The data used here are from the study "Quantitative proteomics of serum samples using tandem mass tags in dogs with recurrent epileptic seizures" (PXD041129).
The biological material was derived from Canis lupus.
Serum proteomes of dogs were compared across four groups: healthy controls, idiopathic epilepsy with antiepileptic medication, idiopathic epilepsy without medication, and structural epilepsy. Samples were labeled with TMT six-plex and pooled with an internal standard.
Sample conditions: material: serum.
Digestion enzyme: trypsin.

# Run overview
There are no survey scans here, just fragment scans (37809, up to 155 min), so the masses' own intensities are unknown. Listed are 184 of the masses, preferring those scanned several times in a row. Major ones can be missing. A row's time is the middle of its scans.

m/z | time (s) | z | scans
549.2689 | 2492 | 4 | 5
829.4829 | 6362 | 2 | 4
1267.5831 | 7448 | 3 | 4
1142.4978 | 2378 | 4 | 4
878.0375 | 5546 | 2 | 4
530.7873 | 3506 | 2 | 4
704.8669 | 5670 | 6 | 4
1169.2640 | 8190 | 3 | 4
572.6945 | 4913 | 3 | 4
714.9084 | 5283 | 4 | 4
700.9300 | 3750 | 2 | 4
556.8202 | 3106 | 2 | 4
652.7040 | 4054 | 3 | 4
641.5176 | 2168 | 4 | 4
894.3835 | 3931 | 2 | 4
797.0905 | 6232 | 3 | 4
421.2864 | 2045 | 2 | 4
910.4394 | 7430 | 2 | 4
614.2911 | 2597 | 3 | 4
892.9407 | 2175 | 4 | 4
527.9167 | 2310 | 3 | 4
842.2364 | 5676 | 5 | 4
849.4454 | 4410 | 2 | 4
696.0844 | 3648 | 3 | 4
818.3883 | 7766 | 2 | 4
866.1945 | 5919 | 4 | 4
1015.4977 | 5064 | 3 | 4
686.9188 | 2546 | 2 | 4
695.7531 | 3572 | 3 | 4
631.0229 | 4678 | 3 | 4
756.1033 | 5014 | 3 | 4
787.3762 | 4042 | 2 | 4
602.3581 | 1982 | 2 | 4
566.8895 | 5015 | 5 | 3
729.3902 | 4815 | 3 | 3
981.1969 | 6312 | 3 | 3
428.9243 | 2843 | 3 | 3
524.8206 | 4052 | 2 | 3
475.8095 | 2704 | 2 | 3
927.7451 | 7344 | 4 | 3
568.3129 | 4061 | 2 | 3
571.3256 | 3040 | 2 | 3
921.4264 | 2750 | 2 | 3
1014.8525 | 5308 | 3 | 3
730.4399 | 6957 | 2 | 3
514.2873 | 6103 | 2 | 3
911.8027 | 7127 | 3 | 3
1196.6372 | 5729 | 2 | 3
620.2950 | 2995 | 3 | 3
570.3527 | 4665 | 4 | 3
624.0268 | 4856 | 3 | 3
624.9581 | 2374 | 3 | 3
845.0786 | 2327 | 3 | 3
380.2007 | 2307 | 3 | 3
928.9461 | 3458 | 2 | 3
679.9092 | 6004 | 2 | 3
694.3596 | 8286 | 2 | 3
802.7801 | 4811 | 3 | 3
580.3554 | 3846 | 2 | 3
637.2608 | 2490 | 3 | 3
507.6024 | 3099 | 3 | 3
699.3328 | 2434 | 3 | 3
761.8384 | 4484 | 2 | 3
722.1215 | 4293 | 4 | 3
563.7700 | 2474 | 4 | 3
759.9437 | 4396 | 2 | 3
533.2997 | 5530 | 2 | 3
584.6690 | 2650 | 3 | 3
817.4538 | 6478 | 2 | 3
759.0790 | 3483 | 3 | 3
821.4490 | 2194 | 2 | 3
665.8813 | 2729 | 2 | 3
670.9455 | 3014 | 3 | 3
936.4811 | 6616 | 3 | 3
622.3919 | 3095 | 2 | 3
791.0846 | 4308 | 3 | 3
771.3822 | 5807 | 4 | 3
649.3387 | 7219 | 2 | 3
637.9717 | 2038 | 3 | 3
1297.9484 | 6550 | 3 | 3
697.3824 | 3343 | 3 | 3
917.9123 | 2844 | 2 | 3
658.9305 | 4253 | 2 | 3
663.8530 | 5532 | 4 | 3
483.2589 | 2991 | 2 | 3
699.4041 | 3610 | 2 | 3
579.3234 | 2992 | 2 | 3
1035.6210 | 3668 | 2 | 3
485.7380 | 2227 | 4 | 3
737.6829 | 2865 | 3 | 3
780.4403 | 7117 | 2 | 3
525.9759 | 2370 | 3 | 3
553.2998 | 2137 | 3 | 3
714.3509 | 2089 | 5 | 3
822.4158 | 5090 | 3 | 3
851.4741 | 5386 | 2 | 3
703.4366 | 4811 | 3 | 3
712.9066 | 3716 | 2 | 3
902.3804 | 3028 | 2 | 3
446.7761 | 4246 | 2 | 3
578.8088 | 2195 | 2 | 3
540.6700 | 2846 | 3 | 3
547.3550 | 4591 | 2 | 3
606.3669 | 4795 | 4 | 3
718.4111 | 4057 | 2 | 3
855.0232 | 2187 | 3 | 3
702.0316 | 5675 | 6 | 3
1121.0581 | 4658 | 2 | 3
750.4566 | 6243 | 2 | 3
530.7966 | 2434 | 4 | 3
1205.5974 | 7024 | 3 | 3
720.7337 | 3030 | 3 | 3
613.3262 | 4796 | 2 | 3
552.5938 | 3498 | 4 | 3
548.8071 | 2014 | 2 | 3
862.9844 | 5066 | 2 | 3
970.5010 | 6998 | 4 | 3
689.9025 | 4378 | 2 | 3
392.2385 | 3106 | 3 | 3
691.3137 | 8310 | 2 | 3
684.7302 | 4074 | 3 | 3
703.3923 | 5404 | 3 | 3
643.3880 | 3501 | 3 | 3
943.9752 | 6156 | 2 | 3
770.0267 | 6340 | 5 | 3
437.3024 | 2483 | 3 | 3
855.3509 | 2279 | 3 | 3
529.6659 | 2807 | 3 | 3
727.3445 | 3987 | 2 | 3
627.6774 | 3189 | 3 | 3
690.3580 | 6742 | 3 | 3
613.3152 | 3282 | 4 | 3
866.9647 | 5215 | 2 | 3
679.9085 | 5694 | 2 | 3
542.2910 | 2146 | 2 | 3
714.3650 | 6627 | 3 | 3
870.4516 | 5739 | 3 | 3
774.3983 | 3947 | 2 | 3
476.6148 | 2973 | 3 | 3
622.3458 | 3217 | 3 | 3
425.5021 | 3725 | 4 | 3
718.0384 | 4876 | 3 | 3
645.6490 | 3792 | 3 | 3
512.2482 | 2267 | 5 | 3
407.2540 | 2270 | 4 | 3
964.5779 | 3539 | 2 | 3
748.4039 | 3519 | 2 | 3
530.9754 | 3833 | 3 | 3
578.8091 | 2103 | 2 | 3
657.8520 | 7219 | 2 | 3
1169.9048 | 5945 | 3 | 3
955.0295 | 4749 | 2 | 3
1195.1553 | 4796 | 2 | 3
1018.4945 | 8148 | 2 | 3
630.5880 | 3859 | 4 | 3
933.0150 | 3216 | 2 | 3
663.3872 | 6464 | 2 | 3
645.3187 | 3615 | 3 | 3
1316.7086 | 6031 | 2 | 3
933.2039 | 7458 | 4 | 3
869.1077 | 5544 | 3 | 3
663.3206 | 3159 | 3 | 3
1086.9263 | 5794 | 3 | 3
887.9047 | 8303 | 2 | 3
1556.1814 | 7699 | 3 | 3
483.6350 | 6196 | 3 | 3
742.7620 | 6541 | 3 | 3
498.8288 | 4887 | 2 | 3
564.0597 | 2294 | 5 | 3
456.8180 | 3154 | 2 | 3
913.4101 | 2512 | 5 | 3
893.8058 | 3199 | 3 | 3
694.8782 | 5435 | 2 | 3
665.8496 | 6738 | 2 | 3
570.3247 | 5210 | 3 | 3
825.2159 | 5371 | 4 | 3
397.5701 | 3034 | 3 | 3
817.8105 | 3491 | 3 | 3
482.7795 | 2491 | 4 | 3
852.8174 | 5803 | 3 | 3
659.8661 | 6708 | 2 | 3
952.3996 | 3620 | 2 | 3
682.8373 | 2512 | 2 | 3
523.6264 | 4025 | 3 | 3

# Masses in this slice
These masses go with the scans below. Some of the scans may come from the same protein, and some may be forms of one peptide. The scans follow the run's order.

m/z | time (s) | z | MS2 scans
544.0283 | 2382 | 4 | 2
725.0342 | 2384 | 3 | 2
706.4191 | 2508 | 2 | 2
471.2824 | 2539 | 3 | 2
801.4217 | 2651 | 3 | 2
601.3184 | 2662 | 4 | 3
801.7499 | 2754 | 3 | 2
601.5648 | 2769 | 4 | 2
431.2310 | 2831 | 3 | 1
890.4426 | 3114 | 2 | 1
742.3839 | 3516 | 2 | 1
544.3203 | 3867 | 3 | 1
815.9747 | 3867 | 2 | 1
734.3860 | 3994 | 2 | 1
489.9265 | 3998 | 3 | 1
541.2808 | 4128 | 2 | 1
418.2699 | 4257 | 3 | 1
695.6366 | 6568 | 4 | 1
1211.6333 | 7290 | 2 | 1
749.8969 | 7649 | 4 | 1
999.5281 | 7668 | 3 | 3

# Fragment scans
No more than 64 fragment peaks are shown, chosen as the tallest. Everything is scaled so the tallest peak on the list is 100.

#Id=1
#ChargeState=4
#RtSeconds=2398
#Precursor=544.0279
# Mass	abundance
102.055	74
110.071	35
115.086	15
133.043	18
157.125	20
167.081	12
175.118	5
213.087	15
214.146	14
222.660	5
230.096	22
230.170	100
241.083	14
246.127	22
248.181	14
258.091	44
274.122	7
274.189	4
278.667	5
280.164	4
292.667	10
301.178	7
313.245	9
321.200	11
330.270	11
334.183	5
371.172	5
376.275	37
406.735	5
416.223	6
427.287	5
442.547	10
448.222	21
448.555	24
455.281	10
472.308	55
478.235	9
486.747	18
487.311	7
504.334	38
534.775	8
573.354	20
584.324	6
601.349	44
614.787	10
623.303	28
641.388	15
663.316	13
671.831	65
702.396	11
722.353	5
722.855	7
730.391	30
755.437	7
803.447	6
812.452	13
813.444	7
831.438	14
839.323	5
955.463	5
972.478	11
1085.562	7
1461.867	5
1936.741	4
Candidate: K[TMT6plex]NEETPC[Carbamidomethyl]IC[Carbamidomethyl]GNHQK[TMT6plex]
Estimated confidence: favoured
Also possible: [TMT6plex]-KNEETPC[Carbamidomethyl]IC[Carbamidomethyl]GNHQK[TMT6plex] [outside chance]
The fragments leave the site open.
Protein: Pregnancy zone protein-like (LOC611458, A0A8C0NZB9)
Ions assigned (best match): imm(E) = 102.055; imm(H) = 110.071; imm(C(cam)) = 133.043; internal-PC[Carbamidomethyl]-CO = 230.096; cleaved tag = 230.170; internal-C[Carbamidomethyl]I-CO = 246.127; internal-PC[Carbamidomethyl] = 258.091; internal-C[Carbamidomethyl]I = 274.122; b3-NH3(2+) = 292.667; b3(2+) = 301.178; y3(2+) = 321.200; a1 = 330.270; internal-PC[Carbamidomethyl]I = 371.172; y1 = 376.275; y5(2+) = 406.735; b5(2+) = 416.223; y9(3+) = 448.222; y9(3+)+i = 448.555; b2-NH3 = 455.281; b2 = 472.308; y6-NH3(2+) = 478.235; y6(2+) = 486.747; y2-NH3 = 487.311; y2 = 504.334; y7-NH3(2+) = 534.775; a3 = 573.354; b3-NH3 = 584.324; b3 = 601.349; y8-NH3(2+) = 614.787; y8(2+) = 623.303; y3 = 641.388; y9-NH3(2+) = 663.316; y9(2+) = 671.831; a4 = 702.396; y10(2+) = 722.353; y10(2+)+i = 722.855; b4 = 730.391; y4 = 755.437; a5 = 803.447; y5 = 812.452; b5 = 831.438; y6-NH3 = 955.463; y6 = 972.478; y7 = 1085.562

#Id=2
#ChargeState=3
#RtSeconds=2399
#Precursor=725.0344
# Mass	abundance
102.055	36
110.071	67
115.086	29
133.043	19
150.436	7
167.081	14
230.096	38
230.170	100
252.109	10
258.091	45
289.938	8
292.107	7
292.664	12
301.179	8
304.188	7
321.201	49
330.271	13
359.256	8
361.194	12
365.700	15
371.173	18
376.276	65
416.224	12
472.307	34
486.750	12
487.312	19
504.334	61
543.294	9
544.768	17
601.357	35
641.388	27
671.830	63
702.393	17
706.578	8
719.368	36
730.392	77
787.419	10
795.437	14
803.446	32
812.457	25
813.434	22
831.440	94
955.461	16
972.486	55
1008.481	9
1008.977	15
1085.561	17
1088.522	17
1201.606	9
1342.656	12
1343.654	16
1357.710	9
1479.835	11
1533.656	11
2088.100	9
Candidate: [TMT6plex]-KNEETPC[Carbamidomethyl]IC[Carbamidomethyl]GNHQK[TMT6plex]
Estimated confidence: probable
Also possible: K[TMT6plex]NEETPC[Carbamidomethyl]IC[Carbamidomethyl]GNHQK[TMT6plex] [outside chance]
The fragments leave the site open.
Protein: Pregnancy zone protein-like (LOC611458, A0A8C0NZB9)
Ions assigned (best match): imm(E) = 102.055; imm(H) = 110.071; imm(C(cam)) = 133.043; internal-PC[Carbamidomethyl]-CO = 230.096; cleaved tag = 230.170; internal-NH = 252.109; internal-PC[Carbamidomethyl] = 258.091; b3-NH3(2+) = 292.664; b3(2+) = 301.179; y3(2+) = 321.201; a1 = 330.271; b4(2+) = 365.700; internal-PC[Carbamidomethyl]I = 371.173; y1 = 376.276; b5(2+) = 416.224; b2 = 472.307; y6(2+) = 486.750; y2-NH3 = 487.312; y2 = 504.334; y7(2+) = 543.294; b7(2+) = 544.768; b3 = 601.357; y3 = 641.388; y9(2+) = 671.830; b4 = 730.392; y5-NH3 = 795.437; a5 = 803.446; y5 = 812.457; b5-H2O = 813.434; b5 = 831.440; y6-NH3 = 955.461; y6 = 972.486; b7 = 1088.522; b8 = 1201.606; y9 = 1342.656; y9+i = 1343.654

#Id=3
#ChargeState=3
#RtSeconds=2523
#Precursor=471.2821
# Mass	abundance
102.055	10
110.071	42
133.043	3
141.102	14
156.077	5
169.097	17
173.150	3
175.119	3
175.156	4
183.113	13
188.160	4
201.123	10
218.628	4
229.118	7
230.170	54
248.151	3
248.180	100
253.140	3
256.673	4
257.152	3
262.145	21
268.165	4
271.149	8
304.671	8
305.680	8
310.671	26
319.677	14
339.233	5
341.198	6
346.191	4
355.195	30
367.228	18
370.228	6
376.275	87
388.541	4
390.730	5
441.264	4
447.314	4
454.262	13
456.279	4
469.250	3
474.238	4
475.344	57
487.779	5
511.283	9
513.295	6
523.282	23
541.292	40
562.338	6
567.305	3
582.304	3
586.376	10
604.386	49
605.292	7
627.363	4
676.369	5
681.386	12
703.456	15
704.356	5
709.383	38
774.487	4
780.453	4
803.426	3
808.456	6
Candidate: [TMT6plex]-HSSPAVEVK[TMT6plex]
Estimated confidence: secure
Protein: Pregnancy zone protein-like (LOC611458, A0A8C0NZB9)
Ions assigned: imm(E) = 102.055; imm(H) = 110.071; internal-PA-CO = 141.102; internal-PA = 169.097; internal-VE-CO = 201.123; b2-H2O(2+) = 218.628; internal-VE = 229.118; cleaved tag = 230.170; b3-H2O(2+) = 262.145; internal-PAV = 268.165; b3(2+) = 271.149; b4-H2O(2+) = 310.671; b4(2+) = 319.677; a1 = 339.233; b5-H2O(2+) = 346.191; b5(2+) = 355.195; b1 = 367.228; y1 = 376.275; b2 = 454.262; b7(2+) = 469.250; y2 = 475.344; a3 = 513.295; b3-H2O = 523.282; b3 = 541.292; y3-H2O = 586.376; y3 = 604.386; a5 = 681.386; y4 = 703.456; b5 = 709.383; y5 = 774.487; a6 = 780.453; b6 = 808.456

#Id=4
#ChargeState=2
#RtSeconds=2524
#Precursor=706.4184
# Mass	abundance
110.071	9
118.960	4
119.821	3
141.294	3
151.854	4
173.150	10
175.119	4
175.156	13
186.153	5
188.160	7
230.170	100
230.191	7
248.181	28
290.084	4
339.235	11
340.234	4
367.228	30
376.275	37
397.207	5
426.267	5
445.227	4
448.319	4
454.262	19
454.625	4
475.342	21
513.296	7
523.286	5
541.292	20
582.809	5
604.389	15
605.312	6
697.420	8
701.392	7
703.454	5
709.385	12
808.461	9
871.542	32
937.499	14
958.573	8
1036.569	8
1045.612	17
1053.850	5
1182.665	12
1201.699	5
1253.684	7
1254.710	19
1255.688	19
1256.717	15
Same neutral mass as scan 3, at another charge and at about the same time. The peaks in common include scan 3's b2, b3, b5, b6, y1, y2, y3 and y4.
Candidate: [TMT6plex]-HSSPAVEVK[TMT6plex]
Estimated confidence: secure
Protein: Pregnancy zone protein-like (LOC611458, A0A8C0NZB9)
Ions assigned: imm(H) = 110.071; cleaved tag = 230.170; a1 = 339.235; b1 = 367.228; y1 = 376.275; internal-PAVE = 397.207; a2 = 426.267; b2 = 454.262; y2 = 475.342; a3 = 513.296; b3-H2O = 523.286; b3 = 541.292; y3 = 604.389; precursor-H2O(2+) = 697.420; y4 = 703.454; b5 = 709.385; b6 = 808.461; y6 = 871.542; b7 = 937.499; y7 = 958.573; b8 = 1036.569; y8 = 1045.612

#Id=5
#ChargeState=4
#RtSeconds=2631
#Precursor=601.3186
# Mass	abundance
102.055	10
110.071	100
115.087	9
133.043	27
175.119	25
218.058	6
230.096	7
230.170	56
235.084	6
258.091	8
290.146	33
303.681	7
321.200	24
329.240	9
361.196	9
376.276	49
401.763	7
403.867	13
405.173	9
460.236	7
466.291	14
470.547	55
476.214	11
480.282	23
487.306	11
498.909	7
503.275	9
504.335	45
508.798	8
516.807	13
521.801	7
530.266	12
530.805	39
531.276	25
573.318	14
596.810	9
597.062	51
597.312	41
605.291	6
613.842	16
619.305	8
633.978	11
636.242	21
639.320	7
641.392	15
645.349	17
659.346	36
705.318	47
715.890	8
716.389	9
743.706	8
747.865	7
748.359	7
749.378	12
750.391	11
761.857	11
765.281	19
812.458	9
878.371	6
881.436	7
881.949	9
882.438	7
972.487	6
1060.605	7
Against scan 2, the neutral mass is about 229.16 Da heavier. The peaks in common include scan 2's y1, y2, y3, y3(2+), y5 and y6. Shifted by that mass, divided by the ion's charge: that scan's b4(2+) to 480.282, b5 to 1060.605, b5(2+) to 530.805, b7(2+) to 659.346.
Candidate: [TMT6plex]-K[TMT6plex]NEETPC[Carbamidomethyl]IC[Carbamidomethyl]GNHQK[TMT6plex]
Estimated confidence: secure
Protein: Pregnancy zone protein-like (LOC611458, A0A8C0NZB9)
Ions assigned: imm(E) = 102.055; imm(H) = 110.071; imm(C(cam)) = 133.043; cleaved tag = 230.170; y3(2+) = 321.200; y1 = 376.276; b4(2+) = 480.282; y2-NH3 = 487.306; y2 = 504.335; b5-H2O(2+) = 521.801; b5(2+) = 530.805; precursor-H2O(4+) = 596.810; precursor-NH3(4+) = 597.062; precursor-NH3(4+)+i = 597.312; y3 = 641.392; b7(2+) = 659.346; b8(2+) = 715.890; b8(2+)+i = 716.389; y5 = 812.458; b11(2+) = 881.436; y6 = 972.487; b5 = 1060.605

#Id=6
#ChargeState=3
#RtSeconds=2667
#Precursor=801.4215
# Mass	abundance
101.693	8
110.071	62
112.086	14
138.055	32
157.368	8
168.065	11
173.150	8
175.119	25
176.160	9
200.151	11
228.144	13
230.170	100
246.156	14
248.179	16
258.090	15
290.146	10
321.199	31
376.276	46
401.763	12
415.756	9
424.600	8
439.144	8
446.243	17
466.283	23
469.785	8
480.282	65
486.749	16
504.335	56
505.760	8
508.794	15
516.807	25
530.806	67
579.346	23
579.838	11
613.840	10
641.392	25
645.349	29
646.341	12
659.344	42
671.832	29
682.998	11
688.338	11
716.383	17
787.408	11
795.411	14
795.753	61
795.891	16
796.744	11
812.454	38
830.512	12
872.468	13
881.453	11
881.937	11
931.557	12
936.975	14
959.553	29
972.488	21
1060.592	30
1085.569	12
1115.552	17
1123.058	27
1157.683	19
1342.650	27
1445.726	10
The same neutral mass as scan 5, in a different charge state. Shared peaks include scan 5's b5(2+), b7(2+), y1, y2, y3, y3(2+), y5 and y6.
Candidate: [TMT6plex]-K[TMT6plex]NEETPC[Carbamidomethyl]IC[Carbamidomethyl]GNHQK[TMT6plex]
Estimated confidence: secure
Protein: Pregnancy zone protein-like (LOC611458, A0A8C0NZB9)
Ions assigned: imm(H) = 110.071; cleaved tag = 230.170; internal-PC[Carbamidomethyl] = 258.090; y3(2+) = 321.199; y1 = 376.276; b3(2+) = 415.756; b4(2+) = 480.282; y6(2+) = 486.749; y2 = 504.335; b5(2+) = 530.806; y3 = 641.392; b7(2+) = 659.344; y9(2+) = 671.832; precursor-H2O(3+) = 795.411; precursor-NH3(3+) = 795.753; b9(2+) = 795.891; y5 = 812.454; b3 = 830.512; a4 = 931.557; b4 = 959.553; y6 = 972.488; b5 = 1060.592; y7 = 1085.569; y9 = 1342.650

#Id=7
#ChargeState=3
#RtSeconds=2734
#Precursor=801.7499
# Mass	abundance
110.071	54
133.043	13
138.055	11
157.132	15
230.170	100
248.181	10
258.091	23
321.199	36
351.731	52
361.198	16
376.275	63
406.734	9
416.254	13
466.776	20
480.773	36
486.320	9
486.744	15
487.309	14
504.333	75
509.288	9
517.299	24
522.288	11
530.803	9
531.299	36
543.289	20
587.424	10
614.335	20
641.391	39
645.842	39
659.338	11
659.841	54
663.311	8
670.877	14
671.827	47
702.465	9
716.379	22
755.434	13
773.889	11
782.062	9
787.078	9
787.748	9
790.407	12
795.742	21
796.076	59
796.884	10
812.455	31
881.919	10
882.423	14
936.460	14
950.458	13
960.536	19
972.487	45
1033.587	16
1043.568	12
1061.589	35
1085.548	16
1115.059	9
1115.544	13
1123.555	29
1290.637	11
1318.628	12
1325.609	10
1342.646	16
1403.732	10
Compared with scan 5, this peptide measures about 0.98 Da heavier. The peaks in common include that scan's y1, y2, y3, y3(2+), y5 and y6. Shifted by that mass, divided by the ion's charge: scan 5's b4(2+) to 480.773, b5 to 1061.589, b5(2+) to 531.299, b7(2+) to 659.841, b8(2+) to 716.379.
Candidate: [TMT6plex]-K[TMT6plex]N[Deamidated]EETPC[Carbamidomethyl]IC[Carbamidomethyl]GNHQK[TMT6plex]
Estimated confidence: secure
Protein: Pregnancy zone protein-like (LOC611458, A0A8C0NZB9)
Ions assigned: imm(H) = 110.071; imm(C(cam)) = 133.043; cleaved tag = 230.170; internal-PC[Carbamidomethyl] = 258.091; y3(2+) = 321.199; b2(2+) = 351.731; y1 = 376.275; y5(2+) = 406.734; b3(2+) = 416.254; b4(2+) = 480.773; y2-H2O = 486.320; y6(2+) = 486.744; y2-NH3 = 487.309; y2 = 504.333; b5-H2O(2+) = 522.288; b5(2+) = 531.299; y7(2+) = 543.289; b1 = 587.424; y3 = 641.391; b7(2+) = 659.841; y9-NH3(2+) = 663.311; y9(2+) = 671.827; b8(2+) = 716.379; y4 = 755.434; precursor-H2O(3+) = 795.742; precursor-NH3(3+) = 796.076; y5 = 812.455; b11(2+) = 881.919; b11(2+)+i = 882.423; b12(2+) = 950.458; b4 = 960.536; y6 = 972.487; a5 = 1033.587; b5-H2O = 1043.568; b5 = 1061.589; y9-NH3 = 1325.609; y9 = 1342.646

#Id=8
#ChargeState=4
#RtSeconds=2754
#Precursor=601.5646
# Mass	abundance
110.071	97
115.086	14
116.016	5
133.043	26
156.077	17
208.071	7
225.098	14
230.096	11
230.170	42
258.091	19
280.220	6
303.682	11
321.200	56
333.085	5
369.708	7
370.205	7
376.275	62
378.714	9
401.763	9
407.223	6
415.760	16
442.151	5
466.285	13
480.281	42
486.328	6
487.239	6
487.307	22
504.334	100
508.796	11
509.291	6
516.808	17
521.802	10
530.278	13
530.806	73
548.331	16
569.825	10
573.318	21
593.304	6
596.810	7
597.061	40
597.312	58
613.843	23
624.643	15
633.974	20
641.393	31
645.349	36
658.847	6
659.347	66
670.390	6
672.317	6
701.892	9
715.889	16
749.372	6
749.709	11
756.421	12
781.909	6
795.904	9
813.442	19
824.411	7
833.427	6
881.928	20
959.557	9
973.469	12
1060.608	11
Same neutral mass as scan 7, in a different charge state and at about the same time. A modification may sit on another residue here, which would move the fragments between the two sites. Shared peaks include that scan's b11(2+), y1, y2, y3 and y3(2+).
Candidate: [TMT6plex]-K[TMT6plex]NEETPC[Carbamidomethyl]IC[Carbamidomethyl]GN[Deamidated]HQK[TMT6plex]
Estimated confidence: secure
Protein: Pregnancy zone protein-like (LOC611458, A0A8C0NZB9)
Ions assigned: imm(H) = 110.071; imm(C(cam)) = 133.043; internal-PC[Carbamidomethyl]-CO = 230.096; cleaved tag = 230.170; internal-PC[Carbamidomethyl] = 258.091; y3(2+) = 321.200; internal-C[Carbamidomethyl]GN[Deamidated] = 333.085; y4-NH3(2+) = 370.205; y1 = 376.275; y4(2+) = 378.714; y5(2+) = 407.223; b3(2+) = 415.760; b4(2+) = 480.281; y6(2+) = 487.239; y2-NH3 = 487.307; y2 = 504.334; b5-H2O(2+) = 521.802; b5(2+) = 530.806; precursor-H2O(4+) = 597.061; precursor-NH3(4+) = 597.312; b12(3+) = 633.974; y3 = 641.393; b7(2+) = 659.347; y9(2+) = 672.317; b8(2+) = 715.889; y4 = 756.421; b9(2+) = 795.904; y5 = 813.442; b10(2+) = 824.411; b11(2+) = 881.928; b4 = 959.557; y6 = 973.469; b5 = 1060.608

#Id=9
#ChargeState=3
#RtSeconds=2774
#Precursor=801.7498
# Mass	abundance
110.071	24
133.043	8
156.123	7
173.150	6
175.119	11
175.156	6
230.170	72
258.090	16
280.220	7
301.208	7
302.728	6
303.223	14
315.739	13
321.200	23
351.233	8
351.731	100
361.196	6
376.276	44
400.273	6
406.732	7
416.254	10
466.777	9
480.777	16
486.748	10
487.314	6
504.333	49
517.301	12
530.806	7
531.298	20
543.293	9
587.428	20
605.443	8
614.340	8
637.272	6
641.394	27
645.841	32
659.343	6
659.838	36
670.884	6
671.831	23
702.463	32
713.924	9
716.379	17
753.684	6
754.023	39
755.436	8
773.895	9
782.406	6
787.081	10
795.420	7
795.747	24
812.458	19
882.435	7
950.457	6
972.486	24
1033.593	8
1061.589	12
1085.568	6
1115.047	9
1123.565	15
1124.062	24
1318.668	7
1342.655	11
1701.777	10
Same precursor as scan 7. Shared peaks include that scan's y4, y5, y5(2+), y6, y6(2+), y7(2+), y9 and y9(2+).
Candidate: [TMT6plex]-K[TMT6plex]N[Deamidated]EETPC[Carbamidomethyl]IC[Carbamidomethyl]GNHQK[TMT6plex]
Estimated confidence: secure
Protein: Pregnancy zone protein-like (LOC611458, A0A8C0NZB9)
Ions assigned: imm(H) = 110.071; imm(C(cam)) = 133.043; cleaved tag = 230.170; internal-PC[Carbamidomethyl] = 258.090; y3(2+) = 321.200; b2(2+) = 351.731; y1 = 376.276; y5(2+) = 406.732; b3(2+) = 416.254; b4(2+) = 480.777; y6(2+) = 486.748; y2-NH3 = 487.314; y2 = 504.333; b5(2+) = 531.298; y7(2+) = 543.293; b1 = 587.428; y3 = 641.394; b7(2+) = 659.838; y9(2+) = 671.831; b2 = 702.463; b8(2+) = 716.379; y4 = 755.436; precursor-H2O(3+) = 795.747; y5 = 812.458; b12(2+) = 950.457; y6 = 972.486; a5 = 1033.593; b5 = 1061.589; y7 = 1085.568; b7 = 1318.668; y9 = 1342.655; y12 = 1701.777

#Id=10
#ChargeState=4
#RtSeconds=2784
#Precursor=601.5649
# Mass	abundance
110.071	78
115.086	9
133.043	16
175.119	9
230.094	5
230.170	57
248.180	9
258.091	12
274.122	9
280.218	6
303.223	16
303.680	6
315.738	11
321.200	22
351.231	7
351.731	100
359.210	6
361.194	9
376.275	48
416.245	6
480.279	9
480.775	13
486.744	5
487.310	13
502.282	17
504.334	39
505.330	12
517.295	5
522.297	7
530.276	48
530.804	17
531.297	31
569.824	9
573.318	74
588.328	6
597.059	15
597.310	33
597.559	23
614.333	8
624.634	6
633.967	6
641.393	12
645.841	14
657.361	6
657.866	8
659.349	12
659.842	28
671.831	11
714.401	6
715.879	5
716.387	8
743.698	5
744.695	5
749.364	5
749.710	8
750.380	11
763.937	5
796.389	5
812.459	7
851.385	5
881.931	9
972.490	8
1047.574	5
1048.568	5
The same precursor as scan 8. A modification may sit on another residue here, which would move the fragments between the two sites. Shared peaks include that scan's b11(2+), b12(3+), y1, y2, y3 and y3(2+).
Candidate: [TMT6plex]-K[TMT6plex]N[Deamidated]EETPC[Carbamidomethyl]IC[Carbamidomethyl]GNHQK[TMT6plex]
Estimated confidence: secure
Protein: Pregnancy zone protein-like (LOC611458, A0A8C0NZB9)
Ions assigned: imm(H) = 110.071; imm(C(cam)) = 133.043; internal-PC[Carbamidomethyl]-CO = 230.094; cleaved tag = 230.170; internal-PC[Carbamidomethyl] = 258.091; internal-C[Carbamidomethyl]I = 274.122; y3(2+) = 321.200; b2(2+) = 351.731; y1 = 376.275; b3(2+) = 416.245; b4(2+) = 480.775; y6(2+) = 486.744; y2-NH3 = 487.310; y2 = 504.334; b5-H2O(2+) = 522.297; b5(2+) = 531.297; precursor-H2O(4+) = 597.059; precursor-NH3(4+) = 597.310; precursor-NH3(4+)+i = 597.559; b12(3+) = 633.967; y3 = 641.393; b7(2+) = 659.842; y9(2+) = 671.831; b8(2+) = 716.387; b9(2+) = 796.389; y5 = 812.459; y12(2+) = 851.385; b11(2+) = 881.931; y6 = 972.490

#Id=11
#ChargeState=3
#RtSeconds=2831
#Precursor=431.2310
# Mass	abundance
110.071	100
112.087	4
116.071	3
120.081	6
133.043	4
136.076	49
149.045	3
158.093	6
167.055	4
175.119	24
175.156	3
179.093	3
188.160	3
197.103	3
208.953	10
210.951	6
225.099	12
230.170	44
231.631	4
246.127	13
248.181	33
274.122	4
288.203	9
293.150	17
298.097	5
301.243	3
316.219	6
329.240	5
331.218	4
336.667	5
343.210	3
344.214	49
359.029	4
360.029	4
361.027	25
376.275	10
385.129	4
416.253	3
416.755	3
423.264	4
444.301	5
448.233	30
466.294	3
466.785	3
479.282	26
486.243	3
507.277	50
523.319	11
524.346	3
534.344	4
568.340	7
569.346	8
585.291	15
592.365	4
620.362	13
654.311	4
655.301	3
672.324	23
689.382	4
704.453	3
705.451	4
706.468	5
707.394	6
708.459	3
Candidate: [TMT6plex]-NYLSHC[Carbamidomethyl]IR
Estimated confidence: secure
Protein: Pregnancy zone protein-like (LOC611458, A0A8C0NZB9)
Ions assigned: imm(H) = 110.071; imm(R-NH3) = 112.087; imm(C(cam)) = 133.043; imm(Y) = 136.076; y1-NH3 = 158.093; y1 = 175.119; internal-SH-CO = 197.103; internal-SH = 225.099; cleaved tag = 230.170; internal-C[Carbamidomethyl]I-CO = 246.127; internal-C[Carbamidomethyl]I = 274.122; y2 = 288.203; y4(2+) = 293.150; internal-HC[Carbamidomethyl] = 298.097; a1 = 316.219; y5(2+) = 336.667; b1 = 344.214; internal-SHC[Carbamidomethyl] = 385.129; y3 = 448.233; a2 = 479.282; b2 = 507.277; y4 = 585.291; a3 = 592.365; b3 = 620.362; y5-H2O = 654.311; y5-NH3 = 655.301; y5 = 672.324; b4-H2O = 689.382; b4 = 707.394

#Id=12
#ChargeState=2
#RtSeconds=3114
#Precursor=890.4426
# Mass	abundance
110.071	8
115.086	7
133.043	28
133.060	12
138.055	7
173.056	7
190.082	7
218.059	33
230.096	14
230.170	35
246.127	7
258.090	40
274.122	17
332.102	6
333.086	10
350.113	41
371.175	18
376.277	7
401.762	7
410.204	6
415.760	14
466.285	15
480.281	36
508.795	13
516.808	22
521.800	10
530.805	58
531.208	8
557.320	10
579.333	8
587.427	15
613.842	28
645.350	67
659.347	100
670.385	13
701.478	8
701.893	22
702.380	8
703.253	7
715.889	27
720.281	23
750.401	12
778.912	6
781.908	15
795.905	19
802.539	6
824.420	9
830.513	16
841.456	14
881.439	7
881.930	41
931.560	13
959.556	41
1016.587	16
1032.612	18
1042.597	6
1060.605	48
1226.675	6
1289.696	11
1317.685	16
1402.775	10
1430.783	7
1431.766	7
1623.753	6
Compared with scan 6, the neutral mass is about 622.37 Da lighter. Shared peaks include that scan's b3, b4, b5, b5(2+), b7(2+) and b9(2+). Moved by the same mass: that scan's y5 to 190.082 (y2 here), y6 to 350.113 (y3 here), y9 to 720.281 (y6 here).
Candidate: [TMT6plex]-K[TMT6plex]NEETPC[Carbamidomethyl]IC[Carbamidomethyl]GN
Estimated confidence: secure
Protein: Pregnancy zone protein-like (LOC611458, A0A8C0NZB9)
Ions assigned: imm(C(cam)) = 133.043; y1 = 133.060; y2-NH3 = 173.056; y2 = 190.082; internal-C[Carbamidomethyl]G = 218.059; internal-PC[Carbamidomethyl]-CO = 230.096; cleaved tag = 230.170; internal-C[Carbamidomethyl]I-CO = 246.127; internal-PC[Carbamidomethyl] = 258.090; internal-C[Carbamidomethyl]I = 274.122; y3-H2O = 332.102; y3-NH3 = 333.086; y3 = 350.113; internal-PC[Carbamidomethyl]I = 371.175; b5-H2O(2+) = 521.800; b5(2+) = 530.805; internal-PC[Carbamidomethyl]IC[Carbamidomethyl] = 531.208; b6(2+) = 579.333; b1 = 587.427; b7(2+) = 659.347; b2 = 701.478; y6-NH3 = 703.253; b8(2+) = 715.889; y6 = 720.281; b9(2+) = 795.905; b10(2+) = 824.420; b3 = 830.513; precursor-H2O(2+) = 881.439; precursor-NH3(2+) = 881.930; a4 = 931.560; b4 = 959.556; a5 = 1032.612; b5-H2O = 1042.597; b5 = 1060.605; a7 = 1289.696; b7 = 1317.685; a8 = 1402.775; b8 = 1430.783

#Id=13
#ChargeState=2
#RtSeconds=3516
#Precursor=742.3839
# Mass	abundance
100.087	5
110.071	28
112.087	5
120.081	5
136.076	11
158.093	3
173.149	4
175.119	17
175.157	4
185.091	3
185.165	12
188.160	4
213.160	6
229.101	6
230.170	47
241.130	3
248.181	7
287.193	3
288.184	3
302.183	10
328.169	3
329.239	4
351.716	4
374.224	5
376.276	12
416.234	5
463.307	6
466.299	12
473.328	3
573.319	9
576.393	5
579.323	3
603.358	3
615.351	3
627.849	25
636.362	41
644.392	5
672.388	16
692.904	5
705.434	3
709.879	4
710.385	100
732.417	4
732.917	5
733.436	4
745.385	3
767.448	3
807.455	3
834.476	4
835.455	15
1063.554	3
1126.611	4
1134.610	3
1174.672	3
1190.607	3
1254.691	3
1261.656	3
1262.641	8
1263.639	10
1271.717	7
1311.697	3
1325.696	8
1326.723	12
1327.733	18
Candidate: [TMT6plex]-GSAGAVYPMVM[Oxidation]R
Estimated confidence: uncertain
Also possible: [TMT6plex]-GSAGAVYPM[Oxidation]VMR [outside chance]
The fragments leave the site open.
Protein: Pregnancy zone protein-like (LOC611458, A0A8C0NZB9)
Ions assigned (best match): imm(R-NH3) = 112.087; imm(Y) = 136.076; y1-NH3 = 158.093; y1 = 175.119; cleaved tag = 230.170; b1 = 287.193; b2 = 374.224; b5 = 573.319; a6 = 644.392; b6 = 672.388; precursor-CH4SO(2+) = 710.385; a7 = 807.455; b7 = 835.455; b9 = 1063.554

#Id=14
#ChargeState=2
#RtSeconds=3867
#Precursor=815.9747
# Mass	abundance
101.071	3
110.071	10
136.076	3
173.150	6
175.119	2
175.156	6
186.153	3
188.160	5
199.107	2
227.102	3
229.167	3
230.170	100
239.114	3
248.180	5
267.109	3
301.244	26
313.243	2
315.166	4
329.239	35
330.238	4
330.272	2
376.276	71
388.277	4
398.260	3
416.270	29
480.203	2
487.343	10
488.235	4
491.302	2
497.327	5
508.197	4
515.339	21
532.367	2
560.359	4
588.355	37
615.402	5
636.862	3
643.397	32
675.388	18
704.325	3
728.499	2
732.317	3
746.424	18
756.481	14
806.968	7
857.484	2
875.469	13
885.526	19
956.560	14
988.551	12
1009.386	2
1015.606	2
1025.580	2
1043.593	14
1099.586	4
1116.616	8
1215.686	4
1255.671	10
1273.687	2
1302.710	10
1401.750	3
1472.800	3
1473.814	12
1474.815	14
Candidate: [TMT6plex]-VSVQLEASPDK[TMT6plex]
Estimated confidence: secure
Protein: Pregnancy zone protein-like (LOC611458, A0A8C0NZB9)
Ions assigned: imm(Q) = 101.071; cleaved tag = 230.170; a1 = 301.244; internal-SVQ = 315.166; b1 = 329.239; y1 = 376.276; a2 = 388.277; b2-H2O = 398.260; b2 = 416.270; a3 = 487.343; y2 = 491.302; b3-H2O = 497.327; b3 = 515.339; y3 = 588.355; a4 = 615.402; b4 = 643.397; y4 = 675.388; y5 = 746.424; b5 = 756.481; precursor-H2O(2+) = 806.968; y6 = 875.469; b6 = 885.526; b7 = 956.560; y7 = 988.551; b8-H2O = 1025.580; b8 = 1043.593; y8-NH3 = 1099.586; y8 = 1116.616; y9 = 1215.686; b10 = 1255.671; y10 = 1302.710

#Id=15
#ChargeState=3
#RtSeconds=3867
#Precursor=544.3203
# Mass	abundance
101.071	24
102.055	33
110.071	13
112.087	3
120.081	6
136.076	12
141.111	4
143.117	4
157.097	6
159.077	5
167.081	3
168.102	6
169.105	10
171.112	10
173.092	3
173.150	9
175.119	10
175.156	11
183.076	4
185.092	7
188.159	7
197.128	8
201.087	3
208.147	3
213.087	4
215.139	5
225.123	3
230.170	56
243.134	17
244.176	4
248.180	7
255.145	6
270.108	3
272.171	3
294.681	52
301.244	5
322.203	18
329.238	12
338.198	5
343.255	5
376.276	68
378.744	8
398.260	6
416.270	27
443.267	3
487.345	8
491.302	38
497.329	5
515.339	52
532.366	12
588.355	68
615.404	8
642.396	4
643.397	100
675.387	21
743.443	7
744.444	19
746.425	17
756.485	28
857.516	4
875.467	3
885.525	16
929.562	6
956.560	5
Same neutral mass as scan 14, at another charge and at about the same time. Recurring here: that scan's b6, b7, y1, y2, y3, y4, y5 and y6.
Candidate: [TMT6plex]-VSVQLEASPDK[TMT6plex]
Estimated confidence: secure
Protein: Pregnancy zone protein-like (LOC611458, A0A8C0NZB9)
Ions assigned: imm(Q) = 101.071; imm(E) = 102.055; internal-SP-CO = 157.097; internal-AS = 159.077; internal-SP-H2O = 167.081; internal-EA-CO = 173.092; internal-EA-H2O = 183.076; internal-SP = 185.092; internal-EA = 201.087; internal-PD = 213.087; internal-LE-CO = 215.139; internal-LE-H2O = 225.123; cleaved tag = 230.170; internal-LE = 243.134; y3(2+) = 294.681; a1 = 301.244; b1 = 329.238; y4(2+) = 338.198; y1 = 376.276; b2-H2O = 398.260; b2 = 416.270; a3 = 487.345; y2 = 491.302; b3-H2O = 497.329; b3 = 515.339; y3 = 588.355; a4 = 615.404; b4 = 643.397; y4 = 675.387; y5 = 746.425; b5 = 756.485; y6 = 875.467; b6 = 885.525; b7 = 956.560

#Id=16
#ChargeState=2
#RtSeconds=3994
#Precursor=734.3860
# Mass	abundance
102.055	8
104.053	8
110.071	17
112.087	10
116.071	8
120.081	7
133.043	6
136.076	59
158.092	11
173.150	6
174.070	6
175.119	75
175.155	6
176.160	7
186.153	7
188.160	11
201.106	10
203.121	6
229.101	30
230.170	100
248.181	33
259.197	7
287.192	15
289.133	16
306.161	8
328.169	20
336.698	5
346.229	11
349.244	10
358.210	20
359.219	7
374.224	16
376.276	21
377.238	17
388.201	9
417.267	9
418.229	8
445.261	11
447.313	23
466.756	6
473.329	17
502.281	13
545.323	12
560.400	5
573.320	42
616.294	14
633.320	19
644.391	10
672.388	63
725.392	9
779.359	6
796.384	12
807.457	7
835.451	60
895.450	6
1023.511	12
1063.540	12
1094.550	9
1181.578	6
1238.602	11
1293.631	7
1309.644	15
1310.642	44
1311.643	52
Candidate: [TMT6plex]-GSAGAVYPMVMR
Estimated confidence: secure
Protein: Pregnancy zone protein-like (LOC611458, A0A8C0NZB9)
Ions assigned: imm(M) = 104.053; imm(R-NH3) = 112.087; imm(Y) = 136.076; y1-NH3 = 158.092; y1 = 175.119; internal-PM-CO = 201.106; internal-PM = 229.101; cleaved tag = 230.170; a1 = 259.197; b1 = 287.192; y2-NH3 = 289.133; y2 = 306.161; internal-PMV = 328.169; a2 = 346.229; b2 = 374.224; y3-NH3 = 388.201; a3 = 417.267; b3 = 445.261; b4 = 502.281; a5 = 545.323; b5 = 573.320; y5-NH3 = 616.294; y5 = 633.320; a6 = 644.391; b6 = 672.388; y6-NH3 = 779.359; y6 = 796.384; a7 = 807.457; b7 = 835.451; y7 = 895.450; y9 = 1023.511; b9 = 1063.540; y10 = 1094.550; y11 = 1181.578

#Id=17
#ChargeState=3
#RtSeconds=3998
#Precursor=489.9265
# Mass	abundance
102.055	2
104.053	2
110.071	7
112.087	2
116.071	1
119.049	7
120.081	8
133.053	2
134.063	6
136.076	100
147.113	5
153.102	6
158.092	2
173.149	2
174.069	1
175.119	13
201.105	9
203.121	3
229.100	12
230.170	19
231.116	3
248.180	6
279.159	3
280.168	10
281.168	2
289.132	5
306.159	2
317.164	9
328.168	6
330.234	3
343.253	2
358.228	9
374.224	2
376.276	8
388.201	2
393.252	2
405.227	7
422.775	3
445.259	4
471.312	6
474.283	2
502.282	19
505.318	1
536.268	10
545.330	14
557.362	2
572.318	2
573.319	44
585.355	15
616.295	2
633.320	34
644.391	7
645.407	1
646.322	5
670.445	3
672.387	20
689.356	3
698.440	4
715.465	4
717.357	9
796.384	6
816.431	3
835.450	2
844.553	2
The same neutral mass as scan 16, in a different charge state and at about the same time. Shared peaks include scan 16's b4, b5, b6, b7, y1, y2, y5 and y6.
Candidate: [TMT6plex]-GSAGAVYPMVMR
Estimated confidence: secure
Protein: Pregnancy zone protein-like (LOC611458, A0A8C0NZB9)
Ions assigned: imm(M) = 104.053; imm(R-NH3) = 112.087; imm(Y) = 136.076; y1-NH3 = 158.092; y1 = 175.119; internal-PM-CO = 201.105; internal-MV-CO = 203.121; internal-PM = 229.100; cleaved tag = 230.170; internal-MV = 231.116; y2-NH3 = 289.132; y2 = 306.159; y5(2+) = 317.164; internal-PMV = 328.168; b2 = 374.224; y3-NH3 = 388.201; y3 = 405.227; b3 = 445.259; b4 = 502.282; y4 = 536.268; b5 = 573.319; y5-NH3 = 616.295; y5 = 633.320; a6 = 644.391; b6 = 672.387; y6 = 796.384; b7 = 835.450

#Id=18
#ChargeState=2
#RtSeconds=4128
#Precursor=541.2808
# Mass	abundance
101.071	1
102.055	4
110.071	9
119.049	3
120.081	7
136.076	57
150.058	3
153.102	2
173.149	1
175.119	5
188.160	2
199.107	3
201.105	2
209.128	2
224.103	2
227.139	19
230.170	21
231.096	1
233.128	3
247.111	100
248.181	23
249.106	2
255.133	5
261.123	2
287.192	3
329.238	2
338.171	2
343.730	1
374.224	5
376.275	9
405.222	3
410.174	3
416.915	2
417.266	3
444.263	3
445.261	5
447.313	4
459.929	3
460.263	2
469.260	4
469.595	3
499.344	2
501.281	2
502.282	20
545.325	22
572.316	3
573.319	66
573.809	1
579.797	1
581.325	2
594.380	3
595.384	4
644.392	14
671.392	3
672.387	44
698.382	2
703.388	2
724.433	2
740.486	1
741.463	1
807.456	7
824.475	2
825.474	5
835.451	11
Against scan 16, this peptide measures about 386.21 Da lighter. Recurring here: that scan's b1, b2, b3, b4, b5, b6 and b7. Shifted by that mass: scan 16's y5 to 247.111 (y2 here), y6 to 410.174 (y3 here).
Candidate: [TMT6plex]-GSAGAVYPM
Estimated confidence: secure
Protein: Pregnancy zone protein-like (LOC611458, A0A8C0NZB9)
Ions assigned: imm(Y) = 136.076; y1 = 150.058; cleaved tag = 230.170; internal-YP-CO = 233.128; y2 = 247.111; internal-YP = 261.123; b1 = 287.192; b2 = 374.224; y3 = 410.174; a3 = 417.266; b3 = 445.261; b4 = 502.282; a5 = 545.325; b5 = 573.319; a6 = 644.392; b6 = 672.387; a7 = 807.456; b7 = 835.451

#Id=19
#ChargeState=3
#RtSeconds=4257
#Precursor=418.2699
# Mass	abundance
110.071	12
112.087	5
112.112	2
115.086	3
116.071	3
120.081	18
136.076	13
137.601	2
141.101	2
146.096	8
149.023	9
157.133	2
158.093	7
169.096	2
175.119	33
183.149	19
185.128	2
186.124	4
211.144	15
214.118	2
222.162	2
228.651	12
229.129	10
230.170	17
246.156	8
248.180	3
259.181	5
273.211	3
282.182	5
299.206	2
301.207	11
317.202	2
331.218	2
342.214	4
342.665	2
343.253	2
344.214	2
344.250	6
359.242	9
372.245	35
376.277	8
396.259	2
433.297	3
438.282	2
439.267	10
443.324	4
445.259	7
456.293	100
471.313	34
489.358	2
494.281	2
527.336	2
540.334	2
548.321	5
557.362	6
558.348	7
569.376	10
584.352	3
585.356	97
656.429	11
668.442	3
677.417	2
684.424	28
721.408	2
Candidate: [TMT6plex]-AAVNVLPLAR
Estimated confidence: secure
Protein: Pregnancy zone protein-like (LOC611458, A0A8C0NZB9)
Ions assigned: imm(R-NH3) = 112.087; internal-LA-CO = 157.133; y1-NH3 = 158.093; y1 = 175.119; internal-LP-CO = 183.149; internal-LA = 185.128; internal-VN-CO = 186.124; internal-LP = 211.144; internal-VN = 214.118; y4(2+) = 228.651; y2-NH3 = 229.129; cleaved tag = 230.170; y2 = 246.156; a1 = 273.211; internal-PLA = 282.182; b1 = 301.207; y3-NH3 = 342.214; a2 = 344.250; y3 = 359.242; b2 = 372.245; y4-H2O = 438.282; y4-NH3 = 439.267; y4 = 456.293; b3 = 471.313; a4 = 557.362; y5 = 569.376; b4 = 585.356; a5 = 656.429; y6 = 668.442; b5 = 684.424

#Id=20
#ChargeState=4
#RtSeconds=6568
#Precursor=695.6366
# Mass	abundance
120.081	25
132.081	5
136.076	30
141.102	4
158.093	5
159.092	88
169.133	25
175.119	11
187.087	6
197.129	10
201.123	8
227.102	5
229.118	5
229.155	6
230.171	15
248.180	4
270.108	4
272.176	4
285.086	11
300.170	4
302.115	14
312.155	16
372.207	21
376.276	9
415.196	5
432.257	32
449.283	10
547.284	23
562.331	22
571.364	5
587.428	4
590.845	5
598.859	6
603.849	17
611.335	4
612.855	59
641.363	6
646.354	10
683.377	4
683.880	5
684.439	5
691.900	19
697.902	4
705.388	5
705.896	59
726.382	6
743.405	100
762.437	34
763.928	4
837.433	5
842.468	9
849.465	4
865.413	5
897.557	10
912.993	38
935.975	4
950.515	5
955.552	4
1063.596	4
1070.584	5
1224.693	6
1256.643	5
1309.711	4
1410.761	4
Candidate: [TMT6plex]-K[TMT6plex]YFPETWIWDLVPVDLSGR
Estimated confidence: secure
Protein: Pregnancy zone protein-like (LOC611458, A0A8C0NZB9)
Ions assigned: imm(F) = 120.081; imm(Y) = 136.076; y1-NH3 = 158.093; imm(W) = 159.092; internal-VP-CO = 169.133; y1 = 175.119; internal-VP = 197.129; internal-LS = 201.123; internal-PE = 227.102; internal-DL = 229.118; cleaved tag = 230.171; internal-WI-CO = 272.176; internal-WI = 300.170; internal-WD = 302.115; internal-PVD = 312.155; y7(2+) = 372.207; internal-IWD = 415.196; y4 = 432.257; b3(2+) = 449.283; y5 = 547.284; b5(2+) = 562.331; b1 = 587.428; b6-H2O(2+) = 603.849; b6(2+) = 612.855; y6 = 646.354; b7(2+) = 705.896; y7-NH3 = 726.382; y7 = 743.405; b8(2+) = 762.437; y8 = 842.468; b3 = 897.557; b10(2+) = 912.993; y9 = 955.552; y10 = 1070.584; b6 = 1224.693

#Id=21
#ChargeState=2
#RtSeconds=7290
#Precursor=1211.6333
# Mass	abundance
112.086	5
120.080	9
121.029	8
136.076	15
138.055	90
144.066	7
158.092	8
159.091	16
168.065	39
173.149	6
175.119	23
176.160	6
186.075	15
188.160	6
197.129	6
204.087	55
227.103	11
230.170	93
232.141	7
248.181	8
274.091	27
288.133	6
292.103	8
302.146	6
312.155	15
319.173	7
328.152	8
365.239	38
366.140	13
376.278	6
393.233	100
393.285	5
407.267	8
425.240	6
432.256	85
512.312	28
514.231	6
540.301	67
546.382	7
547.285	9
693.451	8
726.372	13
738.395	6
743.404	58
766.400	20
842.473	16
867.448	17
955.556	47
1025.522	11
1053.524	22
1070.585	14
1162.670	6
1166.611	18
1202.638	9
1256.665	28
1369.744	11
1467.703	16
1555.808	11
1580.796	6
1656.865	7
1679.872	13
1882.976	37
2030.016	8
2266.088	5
Compared with scan 20, the neutral mass is about 357.27 Da lighter. Recurring here: scan 20's y1, y4, y5, y7, y8, y9 and y10. Moved by the same mass: scan 20's b3 to 540.301 (b2 here).
Candidate: [TMT6plex]-YFPETWIWDLVPVDLSGR
Estimated confidence: secure
Protein: Pregnancy zone protein-like (LOC611458, A0A8C0NZB9)
Ions assigned: imm(R-NH3) = 112.086; imm(F) = 120.080; imm(Y) = 136.076; y1-NH3 = 158.092; imm(W) = 159.091; y1 = 175.119; internal-VP = 197.129; internal-PE = 227.103; cleaved tag = 230.170; y2 = 232.141; internal-TW = 288.133; y3-NH3 = 302.146; internal-PVD = 312.155; y3 = 319.173; internal-PET = 328.152; a1 = 365.239; b1 = 393.233; internal-DLVP = 425.240; y4 = 432.256; a2 = 512.312; internal-PETW = 514.231; b2 = 540.301; y5 = 547.285; y7-NH3 = 726.372; y7 = 743.404; b4 = 766.400; y8 = 842.473; b5 = 867.448; y9 = 955.556; a6 = 1025.522; b6 = 1053.524; y10 = 1070.585; b7 = 1166.611; precursor-H2O(2+) = 1202.638; y11 = 1256.665; y12 = 1369.744; b9 = 1467.703; y13 = 1555.808; b10 = 1580.796; y14 = 1656.865; b11 = 1679.872; y16 = 1882.976; y17 = 2030.016

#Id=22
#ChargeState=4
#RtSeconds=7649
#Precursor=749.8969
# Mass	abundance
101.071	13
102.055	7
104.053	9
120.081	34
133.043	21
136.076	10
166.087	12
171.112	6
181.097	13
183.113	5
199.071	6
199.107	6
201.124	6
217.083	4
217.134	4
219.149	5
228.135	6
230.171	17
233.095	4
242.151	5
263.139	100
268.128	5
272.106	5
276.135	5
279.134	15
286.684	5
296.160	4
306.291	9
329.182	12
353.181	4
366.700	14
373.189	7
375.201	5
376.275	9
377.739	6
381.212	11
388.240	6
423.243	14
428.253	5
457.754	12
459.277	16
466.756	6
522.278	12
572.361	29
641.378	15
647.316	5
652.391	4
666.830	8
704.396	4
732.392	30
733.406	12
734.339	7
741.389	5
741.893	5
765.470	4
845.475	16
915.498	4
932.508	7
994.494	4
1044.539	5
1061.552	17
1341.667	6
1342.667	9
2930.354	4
Candidate: [TMT6plex]-ASALC[Carbamidomethyl]LSEMTGLGLSPTISLQVFQPF
Estimated confidence: probable
Protein: Pregnancy zone protein-like (LOC611458, A0A8C0NZB9)
Ions assigned: imm(Q) = 101.071; imm(E) = 102.055; imm(M) = 104.053; imm(F) = 120.081; imm(C(cam)) = 133.043; y1 = 166.087; internal-GL = 171.112; internal-PT-H2O = 181.097; internal-LS-H2O = 183.113; internal-SE-H2O = 199.071; internal-PT = 199.107; internal-LS = 201.124; internal-SE = 217.083; internal-QV = 228.135; cleaved tag = 230.171; internal-MT = 233.095; internal-LQ = 242.151; y2 = 263.139; internal-FQ = 276.135; internal-SLQ = 329.182; y3-H2O = 373.189; internal-QVF = 375.201; b2 = 388.240; internal-SLQV = 428.253; b3 = 459.277; b4 = 572.361; a5 = 704.396; b5 = 732.392; b6 = 845.475; b7 = 932.508; b8 = 1061.552

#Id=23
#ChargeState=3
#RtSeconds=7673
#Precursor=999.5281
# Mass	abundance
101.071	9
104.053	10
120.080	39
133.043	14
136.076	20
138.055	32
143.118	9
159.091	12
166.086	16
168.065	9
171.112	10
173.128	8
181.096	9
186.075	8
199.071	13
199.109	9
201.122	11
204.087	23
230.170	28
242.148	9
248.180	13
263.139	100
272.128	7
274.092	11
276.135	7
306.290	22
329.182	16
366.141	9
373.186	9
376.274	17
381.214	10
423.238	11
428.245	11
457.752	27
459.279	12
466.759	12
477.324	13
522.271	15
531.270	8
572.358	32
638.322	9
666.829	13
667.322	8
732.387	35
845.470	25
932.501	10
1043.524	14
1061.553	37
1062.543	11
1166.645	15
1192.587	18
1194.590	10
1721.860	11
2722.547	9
Same neutral mass as scan 22, at another charge and at about the same time. Recurring here: that scan's b3, b4, b5, b6, b7, b8, y1 and y2.
Candidate: [TMT6plex]-ASALC[Carbamidomethyl]LSEMTGLGLSPTISLQVFQPF
Estimated confidence: probable
Protein: Pregnancy zone protein-like (LOC611458, A0A8C0NZB9)
Ions assigned: imm(Q) = 101.071; imm(M) = 104.053; imm(F) = 120.080; imm(C(cam)) = 133.043; y1 = 166.086; cleaved tag = 230.170; y2 = 263.139; internal-SLQ = 329.182; y3-H2O = 373.186; b3 = 459.279; b4 = 572.358; b5 = 732.387; b6 = 845.470; b7 = 932.501; b8-H2O = 1043.524; b8 = 1061.553; b9 = 1192.587

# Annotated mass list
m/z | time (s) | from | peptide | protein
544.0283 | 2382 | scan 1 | K[TMT6plex]NEETPC[Carbamidomethyl]IC[Carbamidomethyl]GNHQK[TMT6plex] (site uncertain) | Pregnancy zone protein-like (A0A8C0NZB9)
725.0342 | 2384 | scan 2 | [TMT6plex]-KNEETPC[Carbamidomethyl]IC[Carbamidomethyl]GNHQK[TMT6plex] (site uncertain) | Pregnancy zone protein-like (A0A8C0NZB9)
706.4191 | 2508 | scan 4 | [TMT6plex]-HSSPAVEVK[TMT6plex] | Pregnancy zone protein-like (A0A8C0NZB9)
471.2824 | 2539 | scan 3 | [TMT6plex]-HSSPAVEVK[TMT6plex] | Pregnancy zone protein-like (A0A8C0NZB9)
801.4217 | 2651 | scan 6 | [TMT6plex]-K[TMT6plex]NEETPC[Carbamidomethyl]IC[Carbamidomethyl]GNHQK[TMT6plex] | Pregnancy zone protein-like (A0A8C0NZB9)
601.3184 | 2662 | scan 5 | [TMT6plex]-K[TMT6plex]NEETPC[Carbamidomethyl]IC[Carbamidomethyl]GNHQK[TMT6plex] | Pregnancy zone protein-like (A0A8C0NZB9)
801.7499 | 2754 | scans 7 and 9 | [TMT6plex]-K[TMT6plex]N[Deamidated]EETPC[Carbamidomethyl]IC[Carbamidomethyl]GNHQK[TMT6plex] | Pregnancy zone protein-like (A0A8C0NZB9)
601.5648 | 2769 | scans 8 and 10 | [TMT6plex]-K[TMT6plex]NEETPC[Carbamidomethyl]IC[Carbamidomethyl]GN[Deamidated]HQK[TMT6plex] | Pregnancy zone protein-like (A0A8C0NZB9)
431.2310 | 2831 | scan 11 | [TMT6plex]-NYLSHC[Carbamidomethyl]IR | Pregnancy zone protein-like (A0A8C0NZB9)
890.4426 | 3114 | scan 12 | [TMT6plex]-K[TMT6plex]NEETPC[Carbamidomethyl]IC[Carbamidomethyl]GN | Pregnancy zone protein-like (A0A8C0NZB9)
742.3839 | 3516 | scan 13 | [TMT6plex]-GSAGAVYPMVM[Oxidation]R (site uncertain) | Pregnancy zone protein-like (A0A8C0NZB9)
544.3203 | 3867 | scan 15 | [TMT6plex]-VSVQLEASPDK[TMT6plex] | Pregnancy zone protein-like (A0A8C0NZB9)
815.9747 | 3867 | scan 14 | [TMT6plex]-VSVQLEASPDK[TMT6plex] | Pregnancy zone protein-like (A0A8C0NZB9)
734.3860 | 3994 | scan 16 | [TMT6plex]-GSAGAVYPMVMR | Pregnancy zone protein-like (A0A8C0NZB9)
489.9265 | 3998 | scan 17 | [TMT6plex]-GSAGAVYPMVMR | Pregnancy zone protein-like (A0A8C0NZB9)
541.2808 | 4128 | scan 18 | [TMT6plex]-GSAGAVYPM | Pregnancy zone protein-like (A0A8C0NZB9)
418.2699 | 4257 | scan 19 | [TMT6plex]-AAVNVLPLAR | Pregnancy zone protein-like (A0A8C0NZB9)
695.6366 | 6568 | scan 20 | [TMT6plex]-K[TMT6plex]YFPETWIWDLVPVDLSGR | Pregnancy zone protein-like (A0A8C0NZB9)
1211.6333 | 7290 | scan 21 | [TMT6plex]-YFPETWIWDLVPVDLSGR | Pregnancy zone protein-like (A0A8C0NZB9)
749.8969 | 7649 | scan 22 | [TMT6plex]-ASALC[Carbamidomethyl]LSEMTGLGLSPTISLQVFQPF | Pregnancy zone protein-like (A0A8C0NZB9)
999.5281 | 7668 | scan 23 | [TMT6plex]-ASALC[Carbamidomethyl]LSEMTGLGLSPTISLQVFQPF | Pregnancy zone protein-like (A0A8C0NZB9)

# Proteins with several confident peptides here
- Scans 1, 2, 3, 4, 5, 6, 7, 8, 9, 10, 11, 12, 13, 14, 15, 16, 17, 18, 19, 20, 21, 22 and 23: 11 peptides of Pregnancy zone protein-like (LOC611458, A0A8C0NZB9). These scans cover residues 701-731, 736-754, 770-795, 819-837 and 844-857 of its 1478 residues.